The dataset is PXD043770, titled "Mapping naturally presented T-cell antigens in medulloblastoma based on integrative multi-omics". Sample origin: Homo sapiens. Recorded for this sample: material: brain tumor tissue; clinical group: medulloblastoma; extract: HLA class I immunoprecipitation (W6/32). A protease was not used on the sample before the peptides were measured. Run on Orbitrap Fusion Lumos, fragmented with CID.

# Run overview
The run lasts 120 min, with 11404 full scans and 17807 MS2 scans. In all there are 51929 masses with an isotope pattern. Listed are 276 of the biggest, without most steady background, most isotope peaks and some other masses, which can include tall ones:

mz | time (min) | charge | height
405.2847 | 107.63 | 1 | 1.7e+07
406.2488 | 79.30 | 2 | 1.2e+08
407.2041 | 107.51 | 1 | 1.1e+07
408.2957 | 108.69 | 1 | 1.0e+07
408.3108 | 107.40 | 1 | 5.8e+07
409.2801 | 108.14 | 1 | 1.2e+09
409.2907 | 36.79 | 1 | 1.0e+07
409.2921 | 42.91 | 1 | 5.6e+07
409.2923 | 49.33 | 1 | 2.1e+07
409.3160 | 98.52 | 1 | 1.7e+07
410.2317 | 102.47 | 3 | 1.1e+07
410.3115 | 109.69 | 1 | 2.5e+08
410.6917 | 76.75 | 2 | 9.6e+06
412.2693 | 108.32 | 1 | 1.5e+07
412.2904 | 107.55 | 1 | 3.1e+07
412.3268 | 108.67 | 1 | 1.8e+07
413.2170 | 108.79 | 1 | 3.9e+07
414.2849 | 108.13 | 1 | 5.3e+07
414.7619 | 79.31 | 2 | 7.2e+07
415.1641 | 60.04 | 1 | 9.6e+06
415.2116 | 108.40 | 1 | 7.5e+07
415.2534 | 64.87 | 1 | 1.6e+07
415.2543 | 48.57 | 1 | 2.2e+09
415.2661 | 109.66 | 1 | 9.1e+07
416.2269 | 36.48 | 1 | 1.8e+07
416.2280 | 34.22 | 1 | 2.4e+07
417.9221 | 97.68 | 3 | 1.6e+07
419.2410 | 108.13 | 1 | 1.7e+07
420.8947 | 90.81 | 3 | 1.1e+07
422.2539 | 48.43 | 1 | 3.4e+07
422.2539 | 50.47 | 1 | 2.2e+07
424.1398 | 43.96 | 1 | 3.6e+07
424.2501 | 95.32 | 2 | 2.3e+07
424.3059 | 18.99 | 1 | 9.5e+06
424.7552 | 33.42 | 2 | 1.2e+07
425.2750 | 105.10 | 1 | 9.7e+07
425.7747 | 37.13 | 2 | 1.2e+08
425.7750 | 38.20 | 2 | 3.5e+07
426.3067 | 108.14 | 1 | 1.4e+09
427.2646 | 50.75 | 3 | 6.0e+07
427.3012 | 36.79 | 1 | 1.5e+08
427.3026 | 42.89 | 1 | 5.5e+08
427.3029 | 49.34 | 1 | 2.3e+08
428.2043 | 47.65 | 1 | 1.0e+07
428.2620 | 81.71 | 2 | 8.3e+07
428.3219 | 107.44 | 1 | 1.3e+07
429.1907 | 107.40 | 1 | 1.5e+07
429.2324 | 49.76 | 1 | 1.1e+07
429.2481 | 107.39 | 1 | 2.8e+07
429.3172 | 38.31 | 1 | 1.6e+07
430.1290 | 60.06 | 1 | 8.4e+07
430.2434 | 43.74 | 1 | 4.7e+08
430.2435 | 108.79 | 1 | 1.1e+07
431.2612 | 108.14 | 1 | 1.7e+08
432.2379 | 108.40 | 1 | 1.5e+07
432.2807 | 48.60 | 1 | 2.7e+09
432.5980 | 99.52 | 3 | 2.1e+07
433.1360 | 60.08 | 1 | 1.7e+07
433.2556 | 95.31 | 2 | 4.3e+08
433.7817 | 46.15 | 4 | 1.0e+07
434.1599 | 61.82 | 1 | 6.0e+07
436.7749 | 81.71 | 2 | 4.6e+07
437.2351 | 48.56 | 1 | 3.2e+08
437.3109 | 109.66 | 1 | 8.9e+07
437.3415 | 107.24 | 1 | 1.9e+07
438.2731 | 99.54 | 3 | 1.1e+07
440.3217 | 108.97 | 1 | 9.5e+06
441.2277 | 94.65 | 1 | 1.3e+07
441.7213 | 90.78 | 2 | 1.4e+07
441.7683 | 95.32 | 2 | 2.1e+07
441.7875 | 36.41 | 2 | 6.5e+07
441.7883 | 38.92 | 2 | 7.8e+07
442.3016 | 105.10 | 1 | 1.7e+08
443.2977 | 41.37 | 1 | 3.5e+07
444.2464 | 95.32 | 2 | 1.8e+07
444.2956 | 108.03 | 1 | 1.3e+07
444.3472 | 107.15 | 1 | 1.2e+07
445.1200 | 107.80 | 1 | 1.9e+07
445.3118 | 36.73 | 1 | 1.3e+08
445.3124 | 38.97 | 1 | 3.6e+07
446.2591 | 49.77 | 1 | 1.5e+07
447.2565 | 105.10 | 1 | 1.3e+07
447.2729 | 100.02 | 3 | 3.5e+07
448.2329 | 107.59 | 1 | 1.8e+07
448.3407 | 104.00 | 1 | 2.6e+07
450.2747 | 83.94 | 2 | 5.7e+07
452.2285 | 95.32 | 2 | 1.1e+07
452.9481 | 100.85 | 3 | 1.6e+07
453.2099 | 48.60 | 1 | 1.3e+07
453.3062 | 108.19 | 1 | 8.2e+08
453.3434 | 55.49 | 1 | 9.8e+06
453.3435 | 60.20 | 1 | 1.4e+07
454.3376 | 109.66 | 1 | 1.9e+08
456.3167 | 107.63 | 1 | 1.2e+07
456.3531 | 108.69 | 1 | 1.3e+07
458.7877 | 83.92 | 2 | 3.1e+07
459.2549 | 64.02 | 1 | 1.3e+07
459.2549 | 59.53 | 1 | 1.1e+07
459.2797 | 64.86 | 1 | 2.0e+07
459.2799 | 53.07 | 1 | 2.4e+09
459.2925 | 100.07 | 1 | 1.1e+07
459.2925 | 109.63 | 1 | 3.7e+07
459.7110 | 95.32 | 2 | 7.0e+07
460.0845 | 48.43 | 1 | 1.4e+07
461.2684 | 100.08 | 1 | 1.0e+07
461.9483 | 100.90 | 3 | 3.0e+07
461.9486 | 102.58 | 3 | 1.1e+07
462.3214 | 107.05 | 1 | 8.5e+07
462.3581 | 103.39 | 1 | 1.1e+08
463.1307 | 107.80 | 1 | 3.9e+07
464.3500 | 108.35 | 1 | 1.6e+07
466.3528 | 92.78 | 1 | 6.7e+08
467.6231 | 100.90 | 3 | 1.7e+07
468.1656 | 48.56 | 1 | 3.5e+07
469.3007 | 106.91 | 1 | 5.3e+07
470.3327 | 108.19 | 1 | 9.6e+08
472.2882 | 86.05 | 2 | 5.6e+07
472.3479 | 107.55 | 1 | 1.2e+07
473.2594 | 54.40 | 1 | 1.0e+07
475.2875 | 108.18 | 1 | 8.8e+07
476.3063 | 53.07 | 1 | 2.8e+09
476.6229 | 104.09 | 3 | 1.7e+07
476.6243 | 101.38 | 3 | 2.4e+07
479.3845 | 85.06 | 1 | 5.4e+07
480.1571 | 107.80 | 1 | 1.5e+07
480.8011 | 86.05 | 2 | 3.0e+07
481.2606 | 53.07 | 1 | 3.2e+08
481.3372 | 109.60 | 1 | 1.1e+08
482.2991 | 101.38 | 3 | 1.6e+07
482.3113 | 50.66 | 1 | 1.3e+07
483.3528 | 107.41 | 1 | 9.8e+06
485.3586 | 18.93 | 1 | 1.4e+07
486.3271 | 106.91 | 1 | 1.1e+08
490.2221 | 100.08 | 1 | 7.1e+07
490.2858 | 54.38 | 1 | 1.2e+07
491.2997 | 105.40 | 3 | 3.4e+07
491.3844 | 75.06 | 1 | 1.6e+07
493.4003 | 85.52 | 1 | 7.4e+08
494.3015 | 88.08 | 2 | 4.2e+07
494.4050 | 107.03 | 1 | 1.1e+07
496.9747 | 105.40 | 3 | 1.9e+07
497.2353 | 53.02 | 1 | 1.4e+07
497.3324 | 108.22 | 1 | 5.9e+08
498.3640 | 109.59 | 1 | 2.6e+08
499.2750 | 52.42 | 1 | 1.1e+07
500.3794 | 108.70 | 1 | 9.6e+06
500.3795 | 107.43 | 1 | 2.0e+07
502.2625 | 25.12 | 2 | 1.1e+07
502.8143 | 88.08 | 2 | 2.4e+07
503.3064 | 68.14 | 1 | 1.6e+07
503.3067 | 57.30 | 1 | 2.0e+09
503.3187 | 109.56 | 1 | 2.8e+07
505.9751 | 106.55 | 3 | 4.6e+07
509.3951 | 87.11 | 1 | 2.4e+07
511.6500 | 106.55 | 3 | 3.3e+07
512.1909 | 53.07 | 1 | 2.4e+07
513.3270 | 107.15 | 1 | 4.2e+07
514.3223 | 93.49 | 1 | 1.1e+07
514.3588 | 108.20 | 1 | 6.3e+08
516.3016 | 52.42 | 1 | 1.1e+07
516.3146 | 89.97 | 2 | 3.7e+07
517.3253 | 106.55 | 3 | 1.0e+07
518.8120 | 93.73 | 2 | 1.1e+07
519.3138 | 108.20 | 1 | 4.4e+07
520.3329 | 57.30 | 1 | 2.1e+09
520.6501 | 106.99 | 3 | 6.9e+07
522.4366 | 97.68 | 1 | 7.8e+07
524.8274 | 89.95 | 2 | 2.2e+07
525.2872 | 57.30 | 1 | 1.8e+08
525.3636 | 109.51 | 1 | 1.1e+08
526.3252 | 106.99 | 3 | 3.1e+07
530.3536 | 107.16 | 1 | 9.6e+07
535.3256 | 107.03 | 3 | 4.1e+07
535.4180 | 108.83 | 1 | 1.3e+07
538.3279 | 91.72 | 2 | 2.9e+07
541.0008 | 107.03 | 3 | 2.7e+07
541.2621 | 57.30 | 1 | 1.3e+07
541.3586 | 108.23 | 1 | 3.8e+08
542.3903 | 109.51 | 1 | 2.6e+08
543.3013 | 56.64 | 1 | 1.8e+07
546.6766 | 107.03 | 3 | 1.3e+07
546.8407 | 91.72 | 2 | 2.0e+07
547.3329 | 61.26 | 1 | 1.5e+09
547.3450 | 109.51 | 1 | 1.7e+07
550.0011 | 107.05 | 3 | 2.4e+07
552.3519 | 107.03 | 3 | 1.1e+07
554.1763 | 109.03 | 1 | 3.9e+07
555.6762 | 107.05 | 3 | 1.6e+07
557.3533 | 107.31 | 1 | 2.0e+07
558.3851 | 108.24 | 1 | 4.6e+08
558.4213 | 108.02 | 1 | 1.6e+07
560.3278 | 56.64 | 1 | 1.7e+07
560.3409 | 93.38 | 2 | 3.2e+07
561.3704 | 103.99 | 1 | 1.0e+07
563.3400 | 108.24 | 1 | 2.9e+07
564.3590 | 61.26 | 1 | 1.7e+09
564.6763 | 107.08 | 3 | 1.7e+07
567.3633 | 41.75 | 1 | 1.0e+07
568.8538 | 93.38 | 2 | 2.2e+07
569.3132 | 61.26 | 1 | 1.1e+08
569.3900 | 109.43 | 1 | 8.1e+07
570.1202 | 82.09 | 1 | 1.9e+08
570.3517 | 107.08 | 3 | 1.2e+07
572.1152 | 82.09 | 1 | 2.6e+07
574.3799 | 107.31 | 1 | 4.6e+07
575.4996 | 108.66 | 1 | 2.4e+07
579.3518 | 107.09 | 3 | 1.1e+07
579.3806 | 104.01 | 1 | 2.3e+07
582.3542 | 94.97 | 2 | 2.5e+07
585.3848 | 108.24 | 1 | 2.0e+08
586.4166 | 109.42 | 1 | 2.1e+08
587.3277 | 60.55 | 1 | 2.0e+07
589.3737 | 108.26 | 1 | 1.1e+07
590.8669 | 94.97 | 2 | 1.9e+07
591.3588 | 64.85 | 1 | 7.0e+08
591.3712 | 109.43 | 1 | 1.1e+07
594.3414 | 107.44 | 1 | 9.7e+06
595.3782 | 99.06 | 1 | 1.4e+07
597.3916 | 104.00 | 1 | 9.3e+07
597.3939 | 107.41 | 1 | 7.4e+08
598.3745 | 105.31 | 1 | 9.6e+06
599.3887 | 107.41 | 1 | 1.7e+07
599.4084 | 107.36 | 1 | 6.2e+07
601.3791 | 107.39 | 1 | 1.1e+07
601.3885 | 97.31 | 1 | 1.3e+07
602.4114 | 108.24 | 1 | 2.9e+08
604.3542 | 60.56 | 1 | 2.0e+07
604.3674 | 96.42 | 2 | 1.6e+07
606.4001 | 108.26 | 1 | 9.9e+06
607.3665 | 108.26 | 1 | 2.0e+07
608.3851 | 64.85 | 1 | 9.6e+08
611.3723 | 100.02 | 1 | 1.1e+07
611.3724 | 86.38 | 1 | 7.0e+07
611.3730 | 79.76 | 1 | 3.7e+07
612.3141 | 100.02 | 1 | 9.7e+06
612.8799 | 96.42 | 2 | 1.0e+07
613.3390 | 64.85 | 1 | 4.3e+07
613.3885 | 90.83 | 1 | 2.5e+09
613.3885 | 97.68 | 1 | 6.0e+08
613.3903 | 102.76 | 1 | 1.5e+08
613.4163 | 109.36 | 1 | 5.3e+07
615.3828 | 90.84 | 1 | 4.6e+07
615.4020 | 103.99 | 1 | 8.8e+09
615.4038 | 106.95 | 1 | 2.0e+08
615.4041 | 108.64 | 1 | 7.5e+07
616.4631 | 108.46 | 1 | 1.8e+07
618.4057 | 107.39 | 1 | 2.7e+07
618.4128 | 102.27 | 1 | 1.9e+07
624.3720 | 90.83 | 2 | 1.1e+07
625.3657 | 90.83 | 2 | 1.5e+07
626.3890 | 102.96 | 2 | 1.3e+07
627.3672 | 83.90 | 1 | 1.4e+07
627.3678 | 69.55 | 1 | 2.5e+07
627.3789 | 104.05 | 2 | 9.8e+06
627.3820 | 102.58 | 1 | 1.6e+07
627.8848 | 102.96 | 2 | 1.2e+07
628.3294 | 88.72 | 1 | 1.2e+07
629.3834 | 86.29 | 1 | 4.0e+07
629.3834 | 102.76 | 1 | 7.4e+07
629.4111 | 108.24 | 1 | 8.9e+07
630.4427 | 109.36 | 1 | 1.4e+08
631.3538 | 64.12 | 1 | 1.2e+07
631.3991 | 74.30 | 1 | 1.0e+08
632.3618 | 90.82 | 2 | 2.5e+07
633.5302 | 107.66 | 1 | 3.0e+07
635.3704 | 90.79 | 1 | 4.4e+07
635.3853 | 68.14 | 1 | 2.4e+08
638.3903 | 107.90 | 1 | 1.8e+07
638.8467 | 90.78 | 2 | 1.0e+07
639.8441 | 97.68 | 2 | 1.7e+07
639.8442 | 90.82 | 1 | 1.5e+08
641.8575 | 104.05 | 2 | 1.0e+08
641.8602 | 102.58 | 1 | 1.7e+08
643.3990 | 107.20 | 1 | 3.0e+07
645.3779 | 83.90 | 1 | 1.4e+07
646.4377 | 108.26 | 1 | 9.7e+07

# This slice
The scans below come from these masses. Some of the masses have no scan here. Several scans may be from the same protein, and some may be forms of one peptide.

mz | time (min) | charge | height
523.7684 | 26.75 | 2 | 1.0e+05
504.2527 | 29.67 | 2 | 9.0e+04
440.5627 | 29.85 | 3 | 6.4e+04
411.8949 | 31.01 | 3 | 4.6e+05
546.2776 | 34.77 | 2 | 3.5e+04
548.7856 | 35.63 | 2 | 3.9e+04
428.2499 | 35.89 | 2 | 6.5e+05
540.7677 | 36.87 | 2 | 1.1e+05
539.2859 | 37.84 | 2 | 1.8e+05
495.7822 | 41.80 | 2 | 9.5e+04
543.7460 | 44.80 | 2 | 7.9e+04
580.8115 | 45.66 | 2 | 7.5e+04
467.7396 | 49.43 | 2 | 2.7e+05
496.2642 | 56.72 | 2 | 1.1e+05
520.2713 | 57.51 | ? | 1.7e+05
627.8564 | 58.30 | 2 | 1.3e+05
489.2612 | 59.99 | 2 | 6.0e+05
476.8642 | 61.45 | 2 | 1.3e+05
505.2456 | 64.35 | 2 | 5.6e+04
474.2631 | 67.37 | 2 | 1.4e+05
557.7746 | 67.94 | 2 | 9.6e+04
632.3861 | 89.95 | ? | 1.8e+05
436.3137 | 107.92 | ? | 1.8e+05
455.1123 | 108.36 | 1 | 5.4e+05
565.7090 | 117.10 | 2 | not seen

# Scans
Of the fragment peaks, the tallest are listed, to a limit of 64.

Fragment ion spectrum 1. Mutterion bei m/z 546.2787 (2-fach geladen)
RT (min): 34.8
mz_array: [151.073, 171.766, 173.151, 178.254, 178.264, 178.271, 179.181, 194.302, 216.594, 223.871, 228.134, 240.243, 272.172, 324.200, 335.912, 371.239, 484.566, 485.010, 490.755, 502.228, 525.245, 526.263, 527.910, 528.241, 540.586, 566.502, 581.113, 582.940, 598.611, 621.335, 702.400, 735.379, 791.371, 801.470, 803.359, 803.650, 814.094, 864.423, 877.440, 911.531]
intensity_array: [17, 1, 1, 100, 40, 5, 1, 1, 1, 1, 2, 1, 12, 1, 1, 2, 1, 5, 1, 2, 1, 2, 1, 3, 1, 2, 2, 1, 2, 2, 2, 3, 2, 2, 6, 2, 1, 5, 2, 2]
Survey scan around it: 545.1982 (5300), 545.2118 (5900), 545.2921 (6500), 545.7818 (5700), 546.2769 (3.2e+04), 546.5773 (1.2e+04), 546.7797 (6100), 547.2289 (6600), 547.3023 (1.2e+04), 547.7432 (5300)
Plausible peptides: {"LNENSYVPR": "90%"}
Ions assigned:
272.172	y2
371.239	y3
621.335	y5
735.379	y6
864.423	y7
228.134	b2
803.359	b7-17

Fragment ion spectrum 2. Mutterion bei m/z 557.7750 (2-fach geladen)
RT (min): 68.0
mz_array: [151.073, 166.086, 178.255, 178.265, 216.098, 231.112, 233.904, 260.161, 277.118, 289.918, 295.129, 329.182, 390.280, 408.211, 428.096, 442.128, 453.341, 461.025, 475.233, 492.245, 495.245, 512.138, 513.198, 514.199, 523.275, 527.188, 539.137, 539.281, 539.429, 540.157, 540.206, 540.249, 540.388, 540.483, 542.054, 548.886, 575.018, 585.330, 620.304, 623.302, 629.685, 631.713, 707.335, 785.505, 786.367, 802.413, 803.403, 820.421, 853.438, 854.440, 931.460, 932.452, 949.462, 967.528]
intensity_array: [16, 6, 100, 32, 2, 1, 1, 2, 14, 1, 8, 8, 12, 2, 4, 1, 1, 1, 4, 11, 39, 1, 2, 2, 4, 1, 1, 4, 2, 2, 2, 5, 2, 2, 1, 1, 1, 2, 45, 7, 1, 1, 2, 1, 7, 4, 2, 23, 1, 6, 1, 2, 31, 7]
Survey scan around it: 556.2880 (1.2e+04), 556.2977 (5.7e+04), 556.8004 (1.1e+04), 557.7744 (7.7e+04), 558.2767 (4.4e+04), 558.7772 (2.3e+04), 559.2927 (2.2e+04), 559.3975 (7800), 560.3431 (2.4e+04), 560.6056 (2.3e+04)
Plausible peptides: {"SQIYQSIEF": "99%"}
Ions assigned:
166.086	y1
295.129	y2
408.211	y3
495.245	y4
623.302	y5
786.367	y6
216.098	b2
329.182	b3
492.245	b4
620.304	b5
707.335	b6
820.421	b7
949.462	b8
277.118	y2-18
802.413	b7-18
931.460	b8-18

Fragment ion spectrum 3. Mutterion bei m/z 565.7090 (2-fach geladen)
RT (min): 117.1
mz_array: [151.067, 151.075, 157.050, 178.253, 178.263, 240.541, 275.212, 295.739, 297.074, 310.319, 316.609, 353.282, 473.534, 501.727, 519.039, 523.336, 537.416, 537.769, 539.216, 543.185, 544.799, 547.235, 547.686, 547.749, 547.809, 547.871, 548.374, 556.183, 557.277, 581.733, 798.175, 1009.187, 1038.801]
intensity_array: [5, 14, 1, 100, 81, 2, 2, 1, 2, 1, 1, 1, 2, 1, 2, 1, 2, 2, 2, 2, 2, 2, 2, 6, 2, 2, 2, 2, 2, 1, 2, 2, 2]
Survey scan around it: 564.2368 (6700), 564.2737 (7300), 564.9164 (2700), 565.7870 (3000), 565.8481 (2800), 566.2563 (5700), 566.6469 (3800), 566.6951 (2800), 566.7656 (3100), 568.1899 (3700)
Plausible peptides: unidentified

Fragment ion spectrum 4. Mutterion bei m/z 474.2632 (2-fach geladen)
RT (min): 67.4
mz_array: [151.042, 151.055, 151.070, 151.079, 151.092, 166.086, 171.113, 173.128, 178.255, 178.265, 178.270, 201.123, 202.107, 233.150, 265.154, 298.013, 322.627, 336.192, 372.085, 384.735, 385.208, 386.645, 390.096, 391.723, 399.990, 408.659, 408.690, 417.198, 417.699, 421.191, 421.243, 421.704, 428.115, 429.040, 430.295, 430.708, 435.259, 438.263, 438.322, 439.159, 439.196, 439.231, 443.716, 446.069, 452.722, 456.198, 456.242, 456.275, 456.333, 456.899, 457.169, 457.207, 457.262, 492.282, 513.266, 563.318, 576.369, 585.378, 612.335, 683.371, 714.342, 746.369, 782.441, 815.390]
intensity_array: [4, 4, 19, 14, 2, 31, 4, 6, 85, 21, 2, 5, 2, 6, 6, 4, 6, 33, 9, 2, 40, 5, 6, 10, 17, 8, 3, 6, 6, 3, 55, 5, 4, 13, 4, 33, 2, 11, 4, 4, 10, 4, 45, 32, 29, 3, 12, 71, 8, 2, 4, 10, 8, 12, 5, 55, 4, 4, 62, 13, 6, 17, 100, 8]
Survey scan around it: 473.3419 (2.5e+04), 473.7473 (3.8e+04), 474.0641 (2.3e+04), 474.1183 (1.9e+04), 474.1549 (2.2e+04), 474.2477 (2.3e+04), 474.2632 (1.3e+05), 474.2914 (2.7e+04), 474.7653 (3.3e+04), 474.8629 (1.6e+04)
Plausible peptides: {"ALAEAGVAVF": "99%"}
Ions assigned:
166.086	y1
265.154	y2
336.192	y3
435.259	y4
492.282	y5
563.318	y6
385.208	b4
456.242	b5
513.266	b6
612.335	b7
683.371	b8
782.441	b9

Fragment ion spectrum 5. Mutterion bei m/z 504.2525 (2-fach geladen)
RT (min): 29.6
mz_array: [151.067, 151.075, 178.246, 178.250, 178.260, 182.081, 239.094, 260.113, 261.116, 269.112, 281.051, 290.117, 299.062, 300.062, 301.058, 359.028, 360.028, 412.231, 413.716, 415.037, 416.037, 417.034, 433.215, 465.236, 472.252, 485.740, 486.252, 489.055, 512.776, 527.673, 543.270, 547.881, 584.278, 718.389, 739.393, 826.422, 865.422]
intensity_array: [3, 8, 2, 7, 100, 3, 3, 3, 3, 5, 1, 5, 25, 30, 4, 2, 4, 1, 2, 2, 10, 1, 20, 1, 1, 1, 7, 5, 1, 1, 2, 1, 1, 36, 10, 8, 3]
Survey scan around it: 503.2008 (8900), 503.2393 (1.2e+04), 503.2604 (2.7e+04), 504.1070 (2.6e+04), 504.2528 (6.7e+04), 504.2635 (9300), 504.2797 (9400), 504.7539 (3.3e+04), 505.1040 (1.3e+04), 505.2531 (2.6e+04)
Plausible peptides: {"AAM(ox)PRPVSY": "99%"}
Ions assigned:
182.081	y1
269.112	y2
465.236	y4
718.389	y6
865.422	y7
433.215	y7(2+)
290.117	b3
543.270	b5
739.393	b7
826.422	b8
413.716	b8(2+)
472.252	precursor-64(2+)

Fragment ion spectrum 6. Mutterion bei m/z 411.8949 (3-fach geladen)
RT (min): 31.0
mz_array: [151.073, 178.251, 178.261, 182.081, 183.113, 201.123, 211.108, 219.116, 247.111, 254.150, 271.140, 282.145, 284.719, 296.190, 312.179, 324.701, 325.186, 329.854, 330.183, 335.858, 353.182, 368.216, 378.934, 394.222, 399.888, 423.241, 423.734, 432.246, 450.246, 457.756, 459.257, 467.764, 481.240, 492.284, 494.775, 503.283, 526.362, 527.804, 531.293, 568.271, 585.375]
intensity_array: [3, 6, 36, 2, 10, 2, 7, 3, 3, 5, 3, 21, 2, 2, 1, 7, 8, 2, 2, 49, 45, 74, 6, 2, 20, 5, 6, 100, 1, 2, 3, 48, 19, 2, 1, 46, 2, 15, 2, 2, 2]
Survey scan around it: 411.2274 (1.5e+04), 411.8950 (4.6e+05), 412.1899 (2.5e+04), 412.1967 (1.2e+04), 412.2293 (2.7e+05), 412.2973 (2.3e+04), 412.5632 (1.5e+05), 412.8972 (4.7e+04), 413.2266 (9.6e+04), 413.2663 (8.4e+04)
Plausible peptides: {"EVAAQSGFIRR": "99%"}
Ions assigned:
296.190	y4(2+)
324.701	y5(2+)
368.216	y6(2+)
432.246	y7(2+)
467.764	y8(2+)
312.179	y8(3+)
503.283	y9(2+)
335.858	y9(3+)
423.241	y7-18(2+)
423.734	y7-17(2+)
494.775	y9-17(2+)
211.108	b2-18
282.145	b3-18
353.182	b4-18
481.240	b5-18
568.271	b6-18
201.123	a2
271.140	internal AAQ

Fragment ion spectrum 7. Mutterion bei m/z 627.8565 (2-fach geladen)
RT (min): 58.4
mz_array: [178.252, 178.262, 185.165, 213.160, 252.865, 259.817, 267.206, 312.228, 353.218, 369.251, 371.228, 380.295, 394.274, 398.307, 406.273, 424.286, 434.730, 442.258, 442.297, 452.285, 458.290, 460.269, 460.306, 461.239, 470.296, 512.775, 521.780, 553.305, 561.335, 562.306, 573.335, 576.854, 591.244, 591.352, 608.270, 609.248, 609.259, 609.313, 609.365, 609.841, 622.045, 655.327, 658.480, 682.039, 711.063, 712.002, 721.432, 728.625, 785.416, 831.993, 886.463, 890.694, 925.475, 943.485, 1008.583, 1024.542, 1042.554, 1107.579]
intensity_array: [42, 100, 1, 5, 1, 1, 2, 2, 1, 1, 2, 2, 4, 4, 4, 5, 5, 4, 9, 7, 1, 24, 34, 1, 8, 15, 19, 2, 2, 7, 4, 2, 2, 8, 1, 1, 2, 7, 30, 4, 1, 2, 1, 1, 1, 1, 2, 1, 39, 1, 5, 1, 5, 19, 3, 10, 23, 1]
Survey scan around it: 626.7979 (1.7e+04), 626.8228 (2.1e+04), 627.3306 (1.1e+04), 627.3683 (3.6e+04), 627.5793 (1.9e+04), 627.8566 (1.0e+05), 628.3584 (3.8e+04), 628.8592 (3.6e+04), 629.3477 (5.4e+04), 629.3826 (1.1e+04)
Plausible peptides: {"IVVGTPGRLDDL": "99%"}
Ions assigned:
785.416	y7
886.463	y8
943.485	y9
1042.554	y10
521.780	y10(2+)
213.160	b2
312.228	b3
369.251	b4
470.296	b5
1008.583	b10
562.306	b11(2+)
434.730	y8-18(2+)
925.475	y9-18
1024.542	y10-18
512.775	y10-18(2+)
452.285	b5-18
553.305	b11-18(2+)
185.165	a2

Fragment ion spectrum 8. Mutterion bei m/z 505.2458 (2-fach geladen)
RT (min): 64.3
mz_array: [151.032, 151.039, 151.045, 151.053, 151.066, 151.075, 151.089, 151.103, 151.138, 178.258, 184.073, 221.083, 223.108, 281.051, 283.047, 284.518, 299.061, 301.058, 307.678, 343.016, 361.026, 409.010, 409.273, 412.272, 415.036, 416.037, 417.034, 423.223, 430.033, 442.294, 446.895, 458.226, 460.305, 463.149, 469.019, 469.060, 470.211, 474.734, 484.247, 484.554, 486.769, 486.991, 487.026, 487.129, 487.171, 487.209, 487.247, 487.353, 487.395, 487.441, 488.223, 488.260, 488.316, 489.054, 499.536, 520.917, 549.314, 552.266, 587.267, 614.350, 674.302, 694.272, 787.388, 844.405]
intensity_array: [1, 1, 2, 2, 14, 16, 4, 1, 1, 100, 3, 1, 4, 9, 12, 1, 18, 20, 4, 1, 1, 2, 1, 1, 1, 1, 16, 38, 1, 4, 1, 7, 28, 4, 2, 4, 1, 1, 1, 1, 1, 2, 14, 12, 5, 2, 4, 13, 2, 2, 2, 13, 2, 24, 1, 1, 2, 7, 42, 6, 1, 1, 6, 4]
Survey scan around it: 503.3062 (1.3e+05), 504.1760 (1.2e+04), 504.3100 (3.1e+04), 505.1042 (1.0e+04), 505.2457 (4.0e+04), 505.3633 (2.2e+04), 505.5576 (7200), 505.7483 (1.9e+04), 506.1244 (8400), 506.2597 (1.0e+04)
Plausible peptides: {"SQIEESLGF": "98%"}
Ions assigned:
223.108	y2
423.223	y4
552.266	y5
458.226	b4
587.267	b5
674.302	b6
787.388	b7
844.405	b8

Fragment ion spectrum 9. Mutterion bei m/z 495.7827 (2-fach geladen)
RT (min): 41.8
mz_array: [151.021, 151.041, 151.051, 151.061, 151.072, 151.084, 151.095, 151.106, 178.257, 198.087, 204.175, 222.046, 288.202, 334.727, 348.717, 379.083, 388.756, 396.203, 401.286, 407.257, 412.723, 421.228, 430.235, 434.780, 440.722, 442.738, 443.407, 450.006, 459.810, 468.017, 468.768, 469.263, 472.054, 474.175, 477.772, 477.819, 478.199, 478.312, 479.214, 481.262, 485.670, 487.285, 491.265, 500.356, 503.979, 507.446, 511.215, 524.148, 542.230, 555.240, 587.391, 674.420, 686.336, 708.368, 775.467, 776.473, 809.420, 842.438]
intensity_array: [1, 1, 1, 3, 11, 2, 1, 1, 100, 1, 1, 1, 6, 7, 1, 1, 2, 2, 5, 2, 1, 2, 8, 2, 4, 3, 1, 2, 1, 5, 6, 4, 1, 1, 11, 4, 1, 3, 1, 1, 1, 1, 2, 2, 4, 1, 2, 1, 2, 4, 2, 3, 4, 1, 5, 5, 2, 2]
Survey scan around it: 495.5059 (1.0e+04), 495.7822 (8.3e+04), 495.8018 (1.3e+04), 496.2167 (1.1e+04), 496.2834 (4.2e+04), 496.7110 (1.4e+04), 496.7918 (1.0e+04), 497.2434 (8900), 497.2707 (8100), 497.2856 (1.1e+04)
Plausible peptides: {"QSTSSVIRL": "99%"}
Ions assigned:
288.202	y2
401.286	y3
500.356	y4
587.391	y5
674.420	y6
775.467	y7
430.235	b8(2+)
198.087	b2-18
686.336	b7-17
842.438	b8-17
421.228	b8-18(2+)
776.473	y7+i

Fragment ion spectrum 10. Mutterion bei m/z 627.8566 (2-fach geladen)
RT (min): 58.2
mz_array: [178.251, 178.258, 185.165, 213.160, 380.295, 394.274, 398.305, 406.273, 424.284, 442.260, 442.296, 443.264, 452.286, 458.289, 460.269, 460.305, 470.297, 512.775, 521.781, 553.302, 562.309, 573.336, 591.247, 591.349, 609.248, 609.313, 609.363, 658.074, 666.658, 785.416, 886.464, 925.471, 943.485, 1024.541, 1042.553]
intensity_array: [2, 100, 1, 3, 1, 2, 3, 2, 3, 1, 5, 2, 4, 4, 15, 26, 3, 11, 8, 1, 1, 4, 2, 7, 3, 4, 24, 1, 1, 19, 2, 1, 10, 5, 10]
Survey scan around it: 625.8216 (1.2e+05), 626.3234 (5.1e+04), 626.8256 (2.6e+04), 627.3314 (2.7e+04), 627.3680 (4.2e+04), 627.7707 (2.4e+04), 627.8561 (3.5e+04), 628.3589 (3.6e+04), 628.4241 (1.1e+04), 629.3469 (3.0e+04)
The same precursor as scan 7 and at about the same time. Recurring here: scan 7's b2, b5, b11(2+), y7, y8, y9, y10 and y10(2+).
Plausible peptides: {"IVVGTPGRLDDL": "90%"}
Ions assigned:
785.416	y7
886.464	y8
943.485	y9
1042.553	y10
521.781	y10(2+)
213.160	b2
470.297	b5
562.309	b11(2+)
925.471	y9-18
1024.541	y10-18
512.775	y10-18(2+)
452.286	b5-18
553.302	b11-18(2+)
185.165	a2

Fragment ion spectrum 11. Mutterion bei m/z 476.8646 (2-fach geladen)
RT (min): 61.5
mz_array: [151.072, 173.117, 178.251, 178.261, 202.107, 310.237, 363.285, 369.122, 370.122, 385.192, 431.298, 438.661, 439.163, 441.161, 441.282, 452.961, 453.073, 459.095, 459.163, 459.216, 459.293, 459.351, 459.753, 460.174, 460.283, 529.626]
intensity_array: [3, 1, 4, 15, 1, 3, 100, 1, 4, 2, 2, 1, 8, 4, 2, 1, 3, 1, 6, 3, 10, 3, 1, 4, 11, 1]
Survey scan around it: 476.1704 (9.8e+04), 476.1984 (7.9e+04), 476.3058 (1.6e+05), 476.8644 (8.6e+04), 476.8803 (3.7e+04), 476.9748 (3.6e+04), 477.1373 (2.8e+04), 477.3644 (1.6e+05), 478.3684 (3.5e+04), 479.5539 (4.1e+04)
Plausible peptides: none found

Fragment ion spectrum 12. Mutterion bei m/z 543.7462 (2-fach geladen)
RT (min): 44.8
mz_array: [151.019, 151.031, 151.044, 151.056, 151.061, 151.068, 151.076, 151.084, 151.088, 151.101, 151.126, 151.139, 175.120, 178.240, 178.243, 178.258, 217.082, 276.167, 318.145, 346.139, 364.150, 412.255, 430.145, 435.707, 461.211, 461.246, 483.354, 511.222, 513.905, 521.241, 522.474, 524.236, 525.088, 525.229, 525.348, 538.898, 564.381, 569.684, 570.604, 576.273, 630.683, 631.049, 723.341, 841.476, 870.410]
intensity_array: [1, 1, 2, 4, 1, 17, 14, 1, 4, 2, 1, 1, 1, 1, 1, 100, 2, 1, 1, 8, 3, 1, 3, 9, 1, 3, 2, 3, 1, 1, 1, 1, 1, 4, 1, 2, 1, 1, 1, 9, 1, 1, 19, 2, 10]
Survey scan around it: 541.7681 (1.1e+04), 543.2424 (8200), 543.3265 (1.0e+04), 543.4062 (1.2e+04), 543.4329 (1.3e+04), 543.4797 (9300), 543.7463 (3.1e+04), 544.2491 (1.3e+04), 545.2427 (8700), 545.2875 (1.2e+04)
Plausible peptides: {"DTFFDNATR": "99%"}
Ions assigned:
175.120	y1
276.167	y2
461.246	y4
576.273	y5
723.341	y6
870.410	y7
435.707	y7(2+)
217.082	b2
364.150	b3
511.222	b4
346.139	b3-18

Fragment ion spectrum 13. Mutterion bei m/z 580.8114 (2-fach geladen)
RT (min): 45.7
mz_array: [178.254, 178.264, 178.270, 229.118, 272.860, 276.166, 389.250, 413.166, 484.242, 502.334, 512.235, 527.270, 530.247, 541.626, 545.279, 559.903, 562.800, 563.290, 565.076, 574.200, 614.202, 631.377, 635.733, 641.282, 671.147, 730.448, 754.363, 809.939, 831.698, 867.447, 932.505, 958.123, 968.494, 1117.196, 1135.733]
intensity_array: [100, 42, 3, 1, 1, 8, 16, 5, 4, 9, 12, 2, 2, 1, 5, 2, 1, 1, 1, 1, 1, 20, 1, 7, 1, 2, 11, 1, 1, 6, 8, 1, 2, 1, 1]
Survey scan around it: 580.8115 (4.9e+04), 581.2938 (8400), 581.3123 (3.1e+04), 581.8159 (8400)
Plausible peptides: {"EVSDVEIITR": "99%"}
Ions assigned:
276.166	y2
389.250	y3
502.334	y4
631.377	y5
730.448	y6
932.505	y8
229.118	b2
530.247	b5
413.166	b4-18
512.235	b5-18
641.282	b6-18
754.363	b7-18
867.447	b8-18
968.494	b9-18

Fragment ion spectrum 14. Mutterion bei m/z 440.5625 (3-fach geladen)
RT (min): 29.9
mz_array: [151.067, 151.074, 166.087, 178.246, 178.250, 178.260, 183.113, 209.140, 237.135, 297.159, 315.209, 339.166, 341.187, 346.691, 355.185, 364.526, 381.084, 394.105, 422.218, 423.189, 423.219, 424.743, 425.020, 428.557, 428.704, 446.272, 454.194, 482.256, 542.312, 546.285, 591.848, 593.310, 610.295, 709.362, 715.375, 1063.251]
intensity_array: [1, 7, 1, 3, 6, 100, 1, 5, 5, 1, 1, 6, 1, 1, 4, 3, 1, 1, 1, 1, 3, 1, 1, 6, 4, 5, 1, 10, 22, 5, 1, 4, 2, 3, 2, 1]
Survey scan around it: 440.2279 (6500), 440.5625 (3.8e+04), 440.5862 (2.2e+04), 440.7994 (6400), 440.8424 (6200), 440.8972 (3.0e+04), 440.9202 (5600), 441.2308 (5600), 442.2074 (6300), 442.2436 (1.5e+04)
Plausible peptides: {"EVQDRVM(ox)LTGR": "99%"}
Ions assigned:
446.272	y4
593.310	y5
297.159	y5(2+)
346.691	y6(2+)
424.743	y7(2+)
482.256	y8(2+)
546.285	y9(2+)
364.526	y9(3+)
339.166	b3-18
454.194	b4-18
610.295	b5-18
709.362	b6-18
355.185	b6-18(2+)
428.704	b7-18(2+)

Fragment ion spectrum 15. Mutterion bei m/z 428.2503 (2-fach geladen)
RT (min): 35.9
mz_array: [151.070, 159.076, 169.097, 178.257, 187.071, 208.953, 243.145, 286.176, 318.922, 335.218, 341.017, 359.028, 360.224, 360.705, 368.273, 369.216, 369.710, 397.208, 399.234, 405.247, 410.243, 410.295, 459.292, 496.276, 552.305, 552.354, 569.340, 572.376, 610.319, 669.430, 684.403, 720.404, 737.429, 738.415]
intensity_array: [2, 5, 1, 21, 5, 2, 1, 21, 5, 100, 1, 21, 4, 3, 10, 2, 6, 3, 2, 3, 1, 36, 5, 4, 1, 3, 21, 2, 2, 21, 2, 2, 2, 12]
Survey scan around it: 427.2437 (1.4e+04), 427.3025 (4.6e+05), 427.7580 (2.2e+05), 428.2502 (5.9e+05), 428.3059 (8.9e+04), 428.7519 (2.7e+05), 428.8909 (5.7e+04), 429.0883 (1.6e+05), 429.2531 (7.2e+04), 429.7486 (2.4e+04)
Plausible peptides: {"DAPIVNKV": "99%"}
Ions assigned:
360.224	y3
459.292	y4
572.376	y5
669.430	y6
335.218	y6(2+)
187.071	b2
397.208	b4
496.276	b5
610.319	b6
738.415	b7
369.710	b7(2+)
720.404	b7-18
360.705	b7-18(2+)
159.076	a2
369.216	a4
169.097	internal AP
243.145	internal NK
552.354	internal PIVNK

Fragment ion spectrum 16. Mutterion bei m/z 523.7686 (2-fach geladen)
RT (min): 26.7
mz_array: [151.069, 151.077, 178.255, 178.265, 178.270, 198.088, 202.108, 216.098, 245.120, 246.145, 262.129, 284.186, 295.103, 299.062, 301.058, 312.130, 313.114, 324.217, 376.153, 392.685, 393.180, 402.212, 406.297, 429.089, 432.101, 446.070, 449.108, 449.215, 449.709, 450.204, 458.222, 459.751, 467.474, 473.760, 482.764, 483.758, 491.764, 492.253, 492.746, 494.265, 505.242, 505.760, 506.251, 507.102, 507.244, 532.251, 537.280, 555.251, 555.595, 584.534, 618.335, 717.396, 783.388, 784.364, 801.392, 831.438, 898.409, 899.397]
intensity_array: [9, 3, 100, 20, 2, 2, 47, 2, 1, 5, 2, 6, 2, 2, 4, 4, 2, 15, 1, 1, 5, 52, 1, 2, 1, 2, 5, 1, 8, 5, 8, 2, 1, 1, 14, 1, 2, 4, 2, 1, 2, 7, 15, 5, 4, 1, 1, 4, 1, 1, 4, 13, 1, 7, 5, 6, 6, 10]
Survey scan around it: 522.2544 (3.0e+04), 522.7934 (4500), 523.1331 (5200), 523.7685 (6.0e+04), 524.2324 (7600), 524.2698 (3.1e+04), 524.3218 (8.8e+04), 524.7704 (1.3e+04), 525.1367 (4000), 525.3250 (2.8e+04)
Plausible peptides: {"QSNPKVM(ox)NL": "99%"}
Ions assigned:
246.145	y2
393.180	y3
492.253	y4
717.396	y6
831.438	y7
216.098	b2
801.392	b7
458.222	b8(2+)
376.153	y3-17
198.088	b2-18
312.130	b3-18
313.114	b3-17
537.280	b5-18
783.388	b7-18
784.364	b7-17
392.685	b7-17(2+)
898.409	b8-17
449.215	b8-18(2+)
449.709	b8-17(2+)

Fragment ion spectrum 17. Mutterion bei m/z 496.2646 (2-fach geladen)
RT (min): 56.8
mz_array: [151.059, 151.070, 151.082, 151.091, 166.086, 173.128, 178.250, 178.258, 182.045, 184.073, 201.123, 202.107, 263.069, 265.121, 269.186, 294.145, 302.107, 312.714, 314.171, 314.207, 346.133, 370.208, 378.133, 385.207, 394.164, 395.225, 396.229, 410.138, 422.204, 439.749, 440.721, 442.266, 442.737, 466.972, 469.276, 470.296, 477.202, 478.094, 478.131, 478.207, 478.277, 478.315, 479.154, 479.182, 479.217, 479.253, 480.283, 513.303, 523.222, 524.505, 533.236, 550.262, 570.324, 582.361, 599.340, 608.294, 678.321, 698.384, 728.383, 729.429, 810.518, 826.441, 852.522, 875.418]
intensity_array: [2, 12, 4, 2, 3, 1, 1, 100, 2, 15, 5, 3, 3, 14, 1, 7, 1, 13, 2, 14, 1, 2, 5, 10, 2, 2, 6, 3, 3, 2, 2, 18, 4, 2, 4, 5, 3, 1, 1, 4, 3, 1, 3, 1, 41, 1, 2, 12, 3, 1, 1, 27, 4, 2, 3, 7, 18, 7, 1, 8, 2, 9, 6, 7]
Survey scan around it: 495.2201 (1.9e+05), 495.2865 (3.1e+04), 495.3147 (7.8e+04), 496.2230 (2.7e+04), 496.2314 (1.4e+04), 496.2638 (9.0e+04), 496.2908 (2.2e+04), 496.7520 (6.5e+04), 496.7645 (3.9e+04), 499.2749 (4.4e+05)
Plausible peptides: {"SLIQAGQQF": "99%"}
Ions assigned:
166.086	y1
294.145	y2
422.204	y3
550.262	y5
678.321	y6
201.123	b2
314.207	b3
442.266	b4
513.303	b5
570.324	b6
698.384	b7
826.441	b8
533.236	y5-17
173.128	a2
370.208	internal IQAG

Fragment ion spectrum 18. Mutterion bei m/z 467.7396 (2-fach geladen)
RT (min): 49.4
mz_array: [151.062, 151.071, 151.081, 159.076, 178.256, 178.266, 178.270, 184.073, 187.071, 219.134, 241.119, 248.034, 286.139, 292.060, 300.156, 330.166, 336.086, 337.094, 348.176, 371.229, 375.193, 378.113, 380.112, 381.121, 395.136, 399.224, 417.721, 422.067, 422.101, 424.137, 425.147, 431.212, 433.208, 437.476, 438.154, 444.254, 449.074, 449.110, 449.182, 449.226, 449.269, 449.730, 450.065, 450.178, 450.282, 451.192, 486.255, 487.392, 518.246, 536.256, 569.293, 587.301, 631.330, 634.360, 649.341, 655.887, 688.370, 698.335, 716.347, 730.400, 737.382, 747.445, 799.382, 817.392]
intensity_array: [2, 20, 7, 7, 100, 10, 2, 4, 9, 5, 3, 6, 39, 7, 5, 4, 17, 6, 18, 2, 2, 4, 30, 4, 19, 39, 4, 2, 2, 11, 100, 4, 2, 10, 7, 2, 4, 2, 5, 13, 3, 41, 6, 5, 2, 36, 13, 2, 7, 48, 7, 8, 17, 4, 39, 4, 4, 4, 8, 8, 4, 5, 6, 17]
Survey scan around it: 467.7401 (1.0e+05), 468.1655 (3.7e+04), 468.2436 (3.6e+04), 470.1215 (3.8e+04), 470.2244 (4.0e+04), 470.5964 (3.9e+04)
Plausible peptides: {"DAVISTETV": "99%"}
Ions assigned:
219.134	y2
348.176	y3
449.226	y4
536.256	y5
649.341	y6
187.071	b2
286.139	b3
399.224	b4
486.255	b5
587.301	b6
716.347	b7
817.392	b8
330.166	y3-18
431.212	y4-18
518.246	y5-18
631.330	y6-18
730.400	y7-18
569.293	b6-18
698.335	b7-18
799.382	b8-18
159.076	a2
371.229	a4

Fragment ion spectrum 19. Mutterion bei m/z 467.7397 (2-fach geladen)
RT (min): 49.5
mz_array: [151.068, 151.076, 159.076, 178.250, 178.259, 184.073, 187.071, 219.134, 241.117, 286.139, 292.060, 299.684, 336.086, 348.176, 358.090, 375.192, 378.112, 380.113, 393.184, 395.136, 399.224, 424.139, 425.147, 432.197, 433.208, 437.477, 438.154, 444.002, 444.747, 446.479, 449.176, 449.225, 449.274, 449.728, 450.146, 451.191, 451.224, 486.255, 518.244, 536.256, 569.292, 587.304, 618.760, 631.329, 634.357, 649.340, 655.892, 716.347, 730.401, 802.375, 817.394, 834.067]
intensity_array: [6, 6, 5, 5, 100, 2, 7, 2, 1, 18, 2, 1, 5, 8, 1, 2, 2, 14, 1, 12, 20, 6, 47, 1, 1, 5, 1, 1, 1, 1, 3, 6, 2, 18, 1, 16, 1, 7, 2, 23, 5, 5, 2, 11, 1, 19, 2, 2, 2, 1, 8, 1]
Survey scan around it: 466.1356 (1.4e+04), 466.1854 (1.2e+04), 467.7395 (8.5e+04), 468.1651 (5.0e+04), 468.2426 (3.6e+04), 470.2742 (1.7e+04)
The same precursor as scan 18 and at about the same time. The peaks in common include scan 18's b6, b7, b8, y2, y3, y4, y5 and y6.
Plausible peptides: {"DAVISTETV": "99%"}
Ions assigned:
219.134	y2
348.176	y3
449.225	y4
536.256	y5
649.340	y6
187.071	b2
286.139	b3
399.224	b4
486.255	b5
587.304	b6
716.347	b7
817.394	b8
518.244	y5-18
631.329	y6-18
730.401	y7-18
569.292	b6-18
159.076	a2

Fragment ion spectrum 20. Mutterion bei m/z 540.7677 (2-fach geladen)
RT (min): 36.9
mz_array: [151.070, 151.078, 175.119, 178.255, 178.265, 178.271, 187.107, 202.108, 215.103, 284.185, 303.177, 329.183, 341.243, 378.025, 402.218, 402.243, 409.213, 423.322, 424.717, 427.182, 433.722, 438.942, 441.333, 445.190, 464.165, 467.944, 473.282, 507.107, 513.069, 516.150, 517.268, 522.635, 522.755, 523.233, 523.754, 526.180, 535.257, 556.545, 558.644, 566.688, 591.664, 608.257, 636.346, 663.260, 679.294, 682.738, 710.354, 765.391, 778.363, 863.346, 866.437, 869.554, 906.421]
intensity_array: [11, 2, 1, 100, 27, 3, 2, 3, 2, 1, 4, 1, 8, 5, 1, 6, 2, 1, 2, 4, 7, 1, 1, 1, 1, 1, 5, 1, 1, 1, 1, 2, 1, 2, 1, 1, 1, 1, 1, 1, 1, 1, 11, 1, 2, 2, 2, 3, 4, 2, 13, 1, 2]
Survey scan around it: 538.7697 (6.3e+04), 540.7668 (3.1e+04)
Plausible peptides: {"DVTEYAVQR": "99%"}
Ions assigned:
175.119	y1
303.177	y2
402.243	y3
473.282	y4
636.346	y5
765.391	y6
866.437	y7
433.722	y7(2+)
215.103	b2
445.190	b4
608.257	b5
679.294	b6
778.363	b7
906.421	b8
424.717	y7-18(2+)
427.182	b4-18
187.107	a2

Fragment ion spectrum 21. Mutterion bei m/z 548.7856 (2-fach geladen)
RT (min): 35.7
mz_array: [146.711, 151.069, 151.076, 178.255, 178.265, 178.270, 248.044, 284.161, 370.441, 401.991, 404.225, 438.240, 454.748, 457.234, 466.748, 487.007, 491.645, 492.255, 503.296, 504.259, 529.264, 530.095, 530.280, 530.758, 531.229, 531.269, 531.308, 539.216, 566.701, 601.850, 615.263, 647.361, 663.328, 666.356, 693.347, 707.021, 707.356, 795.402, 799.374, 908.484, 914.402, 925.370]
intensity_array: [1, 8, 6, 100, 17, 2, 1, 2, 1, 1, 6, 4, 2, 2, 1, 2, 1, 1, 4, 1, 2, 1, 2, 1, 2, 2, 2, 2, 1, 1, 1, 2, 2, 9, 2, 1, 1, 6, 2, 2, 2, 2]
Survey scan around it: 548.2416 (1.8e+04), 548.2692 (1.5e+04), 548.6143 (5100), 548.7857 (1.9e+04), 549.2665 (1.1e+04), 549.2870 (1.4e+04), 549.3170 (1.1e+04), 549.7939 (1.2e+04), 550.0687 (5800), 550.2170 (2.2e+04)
Plausible peptides: {"TSIEYVTQR": "99%"}
Ions assigned:
404.225	y3
503.296	y4
666.356	y5
795.402	y6
908.484	y7
454.748	y7(2+)
693.347	b6
284.161	b3-18

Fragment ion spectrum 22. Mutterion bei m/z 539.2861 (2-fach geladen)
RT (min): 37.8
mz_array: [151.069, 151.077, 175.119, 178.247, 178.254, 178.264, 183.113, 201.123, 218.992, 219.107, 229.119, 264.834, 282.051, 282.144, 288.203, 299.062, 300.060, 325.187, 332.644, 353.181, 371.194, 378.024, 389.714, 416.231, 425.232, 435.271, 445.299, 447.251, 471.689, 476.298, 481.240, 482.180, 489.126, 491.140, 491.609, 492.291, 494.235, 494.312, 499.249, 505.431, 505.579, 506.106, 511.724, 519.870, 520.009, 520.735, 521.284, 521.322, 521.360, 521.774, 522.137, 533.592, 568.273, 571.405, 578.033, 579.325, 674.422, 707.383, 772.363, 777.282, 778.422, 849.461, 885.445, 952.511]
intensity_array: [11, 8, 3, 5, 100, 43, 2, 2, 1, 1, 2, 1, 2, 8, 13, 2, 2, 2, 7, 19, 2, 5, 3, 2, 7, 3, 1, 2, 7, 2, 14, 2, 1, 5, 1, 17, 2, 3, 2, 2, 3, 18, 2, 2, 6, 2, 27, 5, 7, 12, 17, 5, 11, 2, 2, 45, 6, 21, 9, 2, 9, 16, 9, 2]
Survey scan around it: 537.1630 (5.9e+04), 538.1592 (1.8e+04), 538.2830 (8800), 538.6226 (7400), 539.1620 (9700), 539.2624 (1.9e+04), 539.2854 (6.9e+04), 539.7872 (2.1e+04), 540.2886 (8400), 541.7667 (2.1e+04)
Plausible peptides: {"EVAAQSGFIR": "99%"}
Ions assigned:
175.119	y1
288.203	y2
435.271	y3
492.291	y4
579.325	y5
707.383	y6
778.422	y7
389.714	y7(2+)
849.461	y8
425.232	y8(2+)
229.119	b2
371.194	b4
499.249	b5
416.231	y8-18(2+)
282.144	b3-18
353.181	b4-18
481.240	b5-18
568.273	b6-18
772.363	b8-18
885.445	b9-18
201.123	a2

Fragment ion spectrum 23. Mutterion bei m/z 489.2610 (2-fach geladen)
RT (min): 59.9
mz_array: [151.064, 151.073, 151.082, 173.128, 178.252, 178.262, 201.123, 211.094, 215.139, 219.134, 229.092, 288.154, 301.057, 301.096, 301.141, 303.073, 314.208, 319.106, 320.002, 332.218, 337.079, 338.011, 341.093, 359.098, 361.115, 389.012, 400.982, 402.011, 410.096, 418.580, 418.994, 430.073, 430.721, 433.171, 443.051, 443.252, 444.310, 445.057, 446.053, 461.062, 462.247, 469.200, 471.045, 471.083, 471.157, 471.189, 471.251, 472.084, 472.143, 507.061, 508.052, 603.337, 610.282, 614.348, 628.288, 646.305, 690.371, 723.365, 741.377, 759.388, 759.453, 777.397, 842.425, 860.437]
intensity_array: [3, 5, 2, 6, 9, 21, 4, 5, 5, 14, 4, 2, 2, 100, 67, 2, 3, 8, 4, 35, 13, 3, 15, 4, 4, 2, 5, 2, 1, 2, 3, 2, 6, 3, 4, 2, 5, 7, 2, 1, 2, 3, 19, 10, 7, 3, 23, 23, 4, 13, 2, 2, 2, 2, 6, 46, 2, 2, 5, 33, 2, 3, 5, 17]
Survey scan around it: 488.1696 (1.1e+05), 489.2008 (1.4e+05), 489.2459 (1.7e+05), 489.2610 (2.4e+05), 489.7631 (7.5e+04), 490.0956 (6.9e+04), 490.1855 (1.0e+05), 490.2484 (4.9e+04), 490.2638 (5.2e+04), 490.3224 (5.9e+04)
Plausible peptides: {"SLSSDGVLTV": "99%"}
Ions assigned:
219.134	y2
332.218	y3
603.337	y6
690.371	y7
777.397	y8
201.123	b2
288.154	b3
646.305	b7
759.388	b8
860.437	b9
314.208	y3-18
628.288	b7-18
741.377	b8-18
842.425	b9-18
173.128	a2

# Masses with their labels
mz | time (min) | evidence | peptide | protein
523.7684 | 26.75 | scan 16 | QSNPKVM(ox)NL | ST13P5 (or a close relative)
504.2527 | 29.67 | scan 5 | AAM(ox)PRPVSY | KLHL24
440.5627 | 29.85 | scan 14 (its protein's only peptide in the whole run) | EVQDRVM(ox)LTGR | YPEL5 (rests on one peptide)
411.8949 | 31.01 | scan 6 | EVAAQSGFIRR | ACSBG1
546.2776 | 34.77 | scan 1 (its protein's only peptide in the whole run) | LNENSYVPR | TFRC (rests on one peptide)
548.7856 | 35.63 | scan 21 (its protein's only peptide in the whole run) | TSIEYVTQR | GRIK1 (rests on one peptide)
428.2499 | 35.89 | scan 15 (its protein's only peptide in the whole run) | DAPIVNKV | FN1 (rests on one peptide)
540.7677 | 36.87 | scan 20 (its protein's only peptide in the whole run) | DVTEYAVQR | TRIOBP (rests on one peptide)
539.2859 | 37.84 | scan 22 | EVAAQSGFIR | ACSBG1
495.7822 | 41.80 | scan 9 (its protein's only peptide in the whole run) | QSTSSVIRL | HEY2 (rests on one peptide)
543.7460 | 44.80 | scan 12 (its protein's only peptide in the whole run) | DTFFDNATR | ANO2 (rests on one peptide)
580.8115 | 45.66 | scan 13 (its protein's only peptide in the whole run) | EVSDVEIITR | NOL8 (rests on one peptide)
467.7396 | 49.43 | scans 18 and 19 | DAVISTETV | SSR4
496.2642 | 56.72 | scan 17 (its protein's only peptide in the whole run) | SLIQAGQQF | SGTB (or a close relative) (rests on one peptide)
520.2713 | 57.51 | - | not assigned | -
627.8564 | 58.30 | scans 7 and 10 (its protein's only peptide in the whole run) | IVVGTPGRLDDL | DDX1 (rests on one peptide)
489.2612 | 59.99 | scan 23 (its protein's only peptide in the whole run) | SLSSDGVLTV | CRYAB (rests on one peptide)
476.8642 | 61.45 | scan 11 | not assigned | -
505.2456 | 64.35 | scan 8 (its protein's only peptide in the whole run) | SQIEESLGF | SASH1 (rests on one peptide)
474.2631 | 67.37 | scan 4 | ALAEAGVAVF | AHCYL1
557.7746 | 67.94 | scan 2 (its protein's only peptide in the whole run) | SQIYQSIEF | EIF3A (rests on one peptide)
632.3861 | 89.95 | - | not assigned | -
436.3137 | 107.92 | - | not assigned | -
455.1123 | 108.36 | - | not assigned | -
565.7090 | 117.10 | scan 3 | not assigned | -

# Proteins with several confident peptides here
- Scans 6 and 22: 2 peptides of Long-chain-fatty-acid--CoA ligase ACSBG1 (ACSBG1, Q96GR2). These scans cover residues 388-398 of its 724 residues.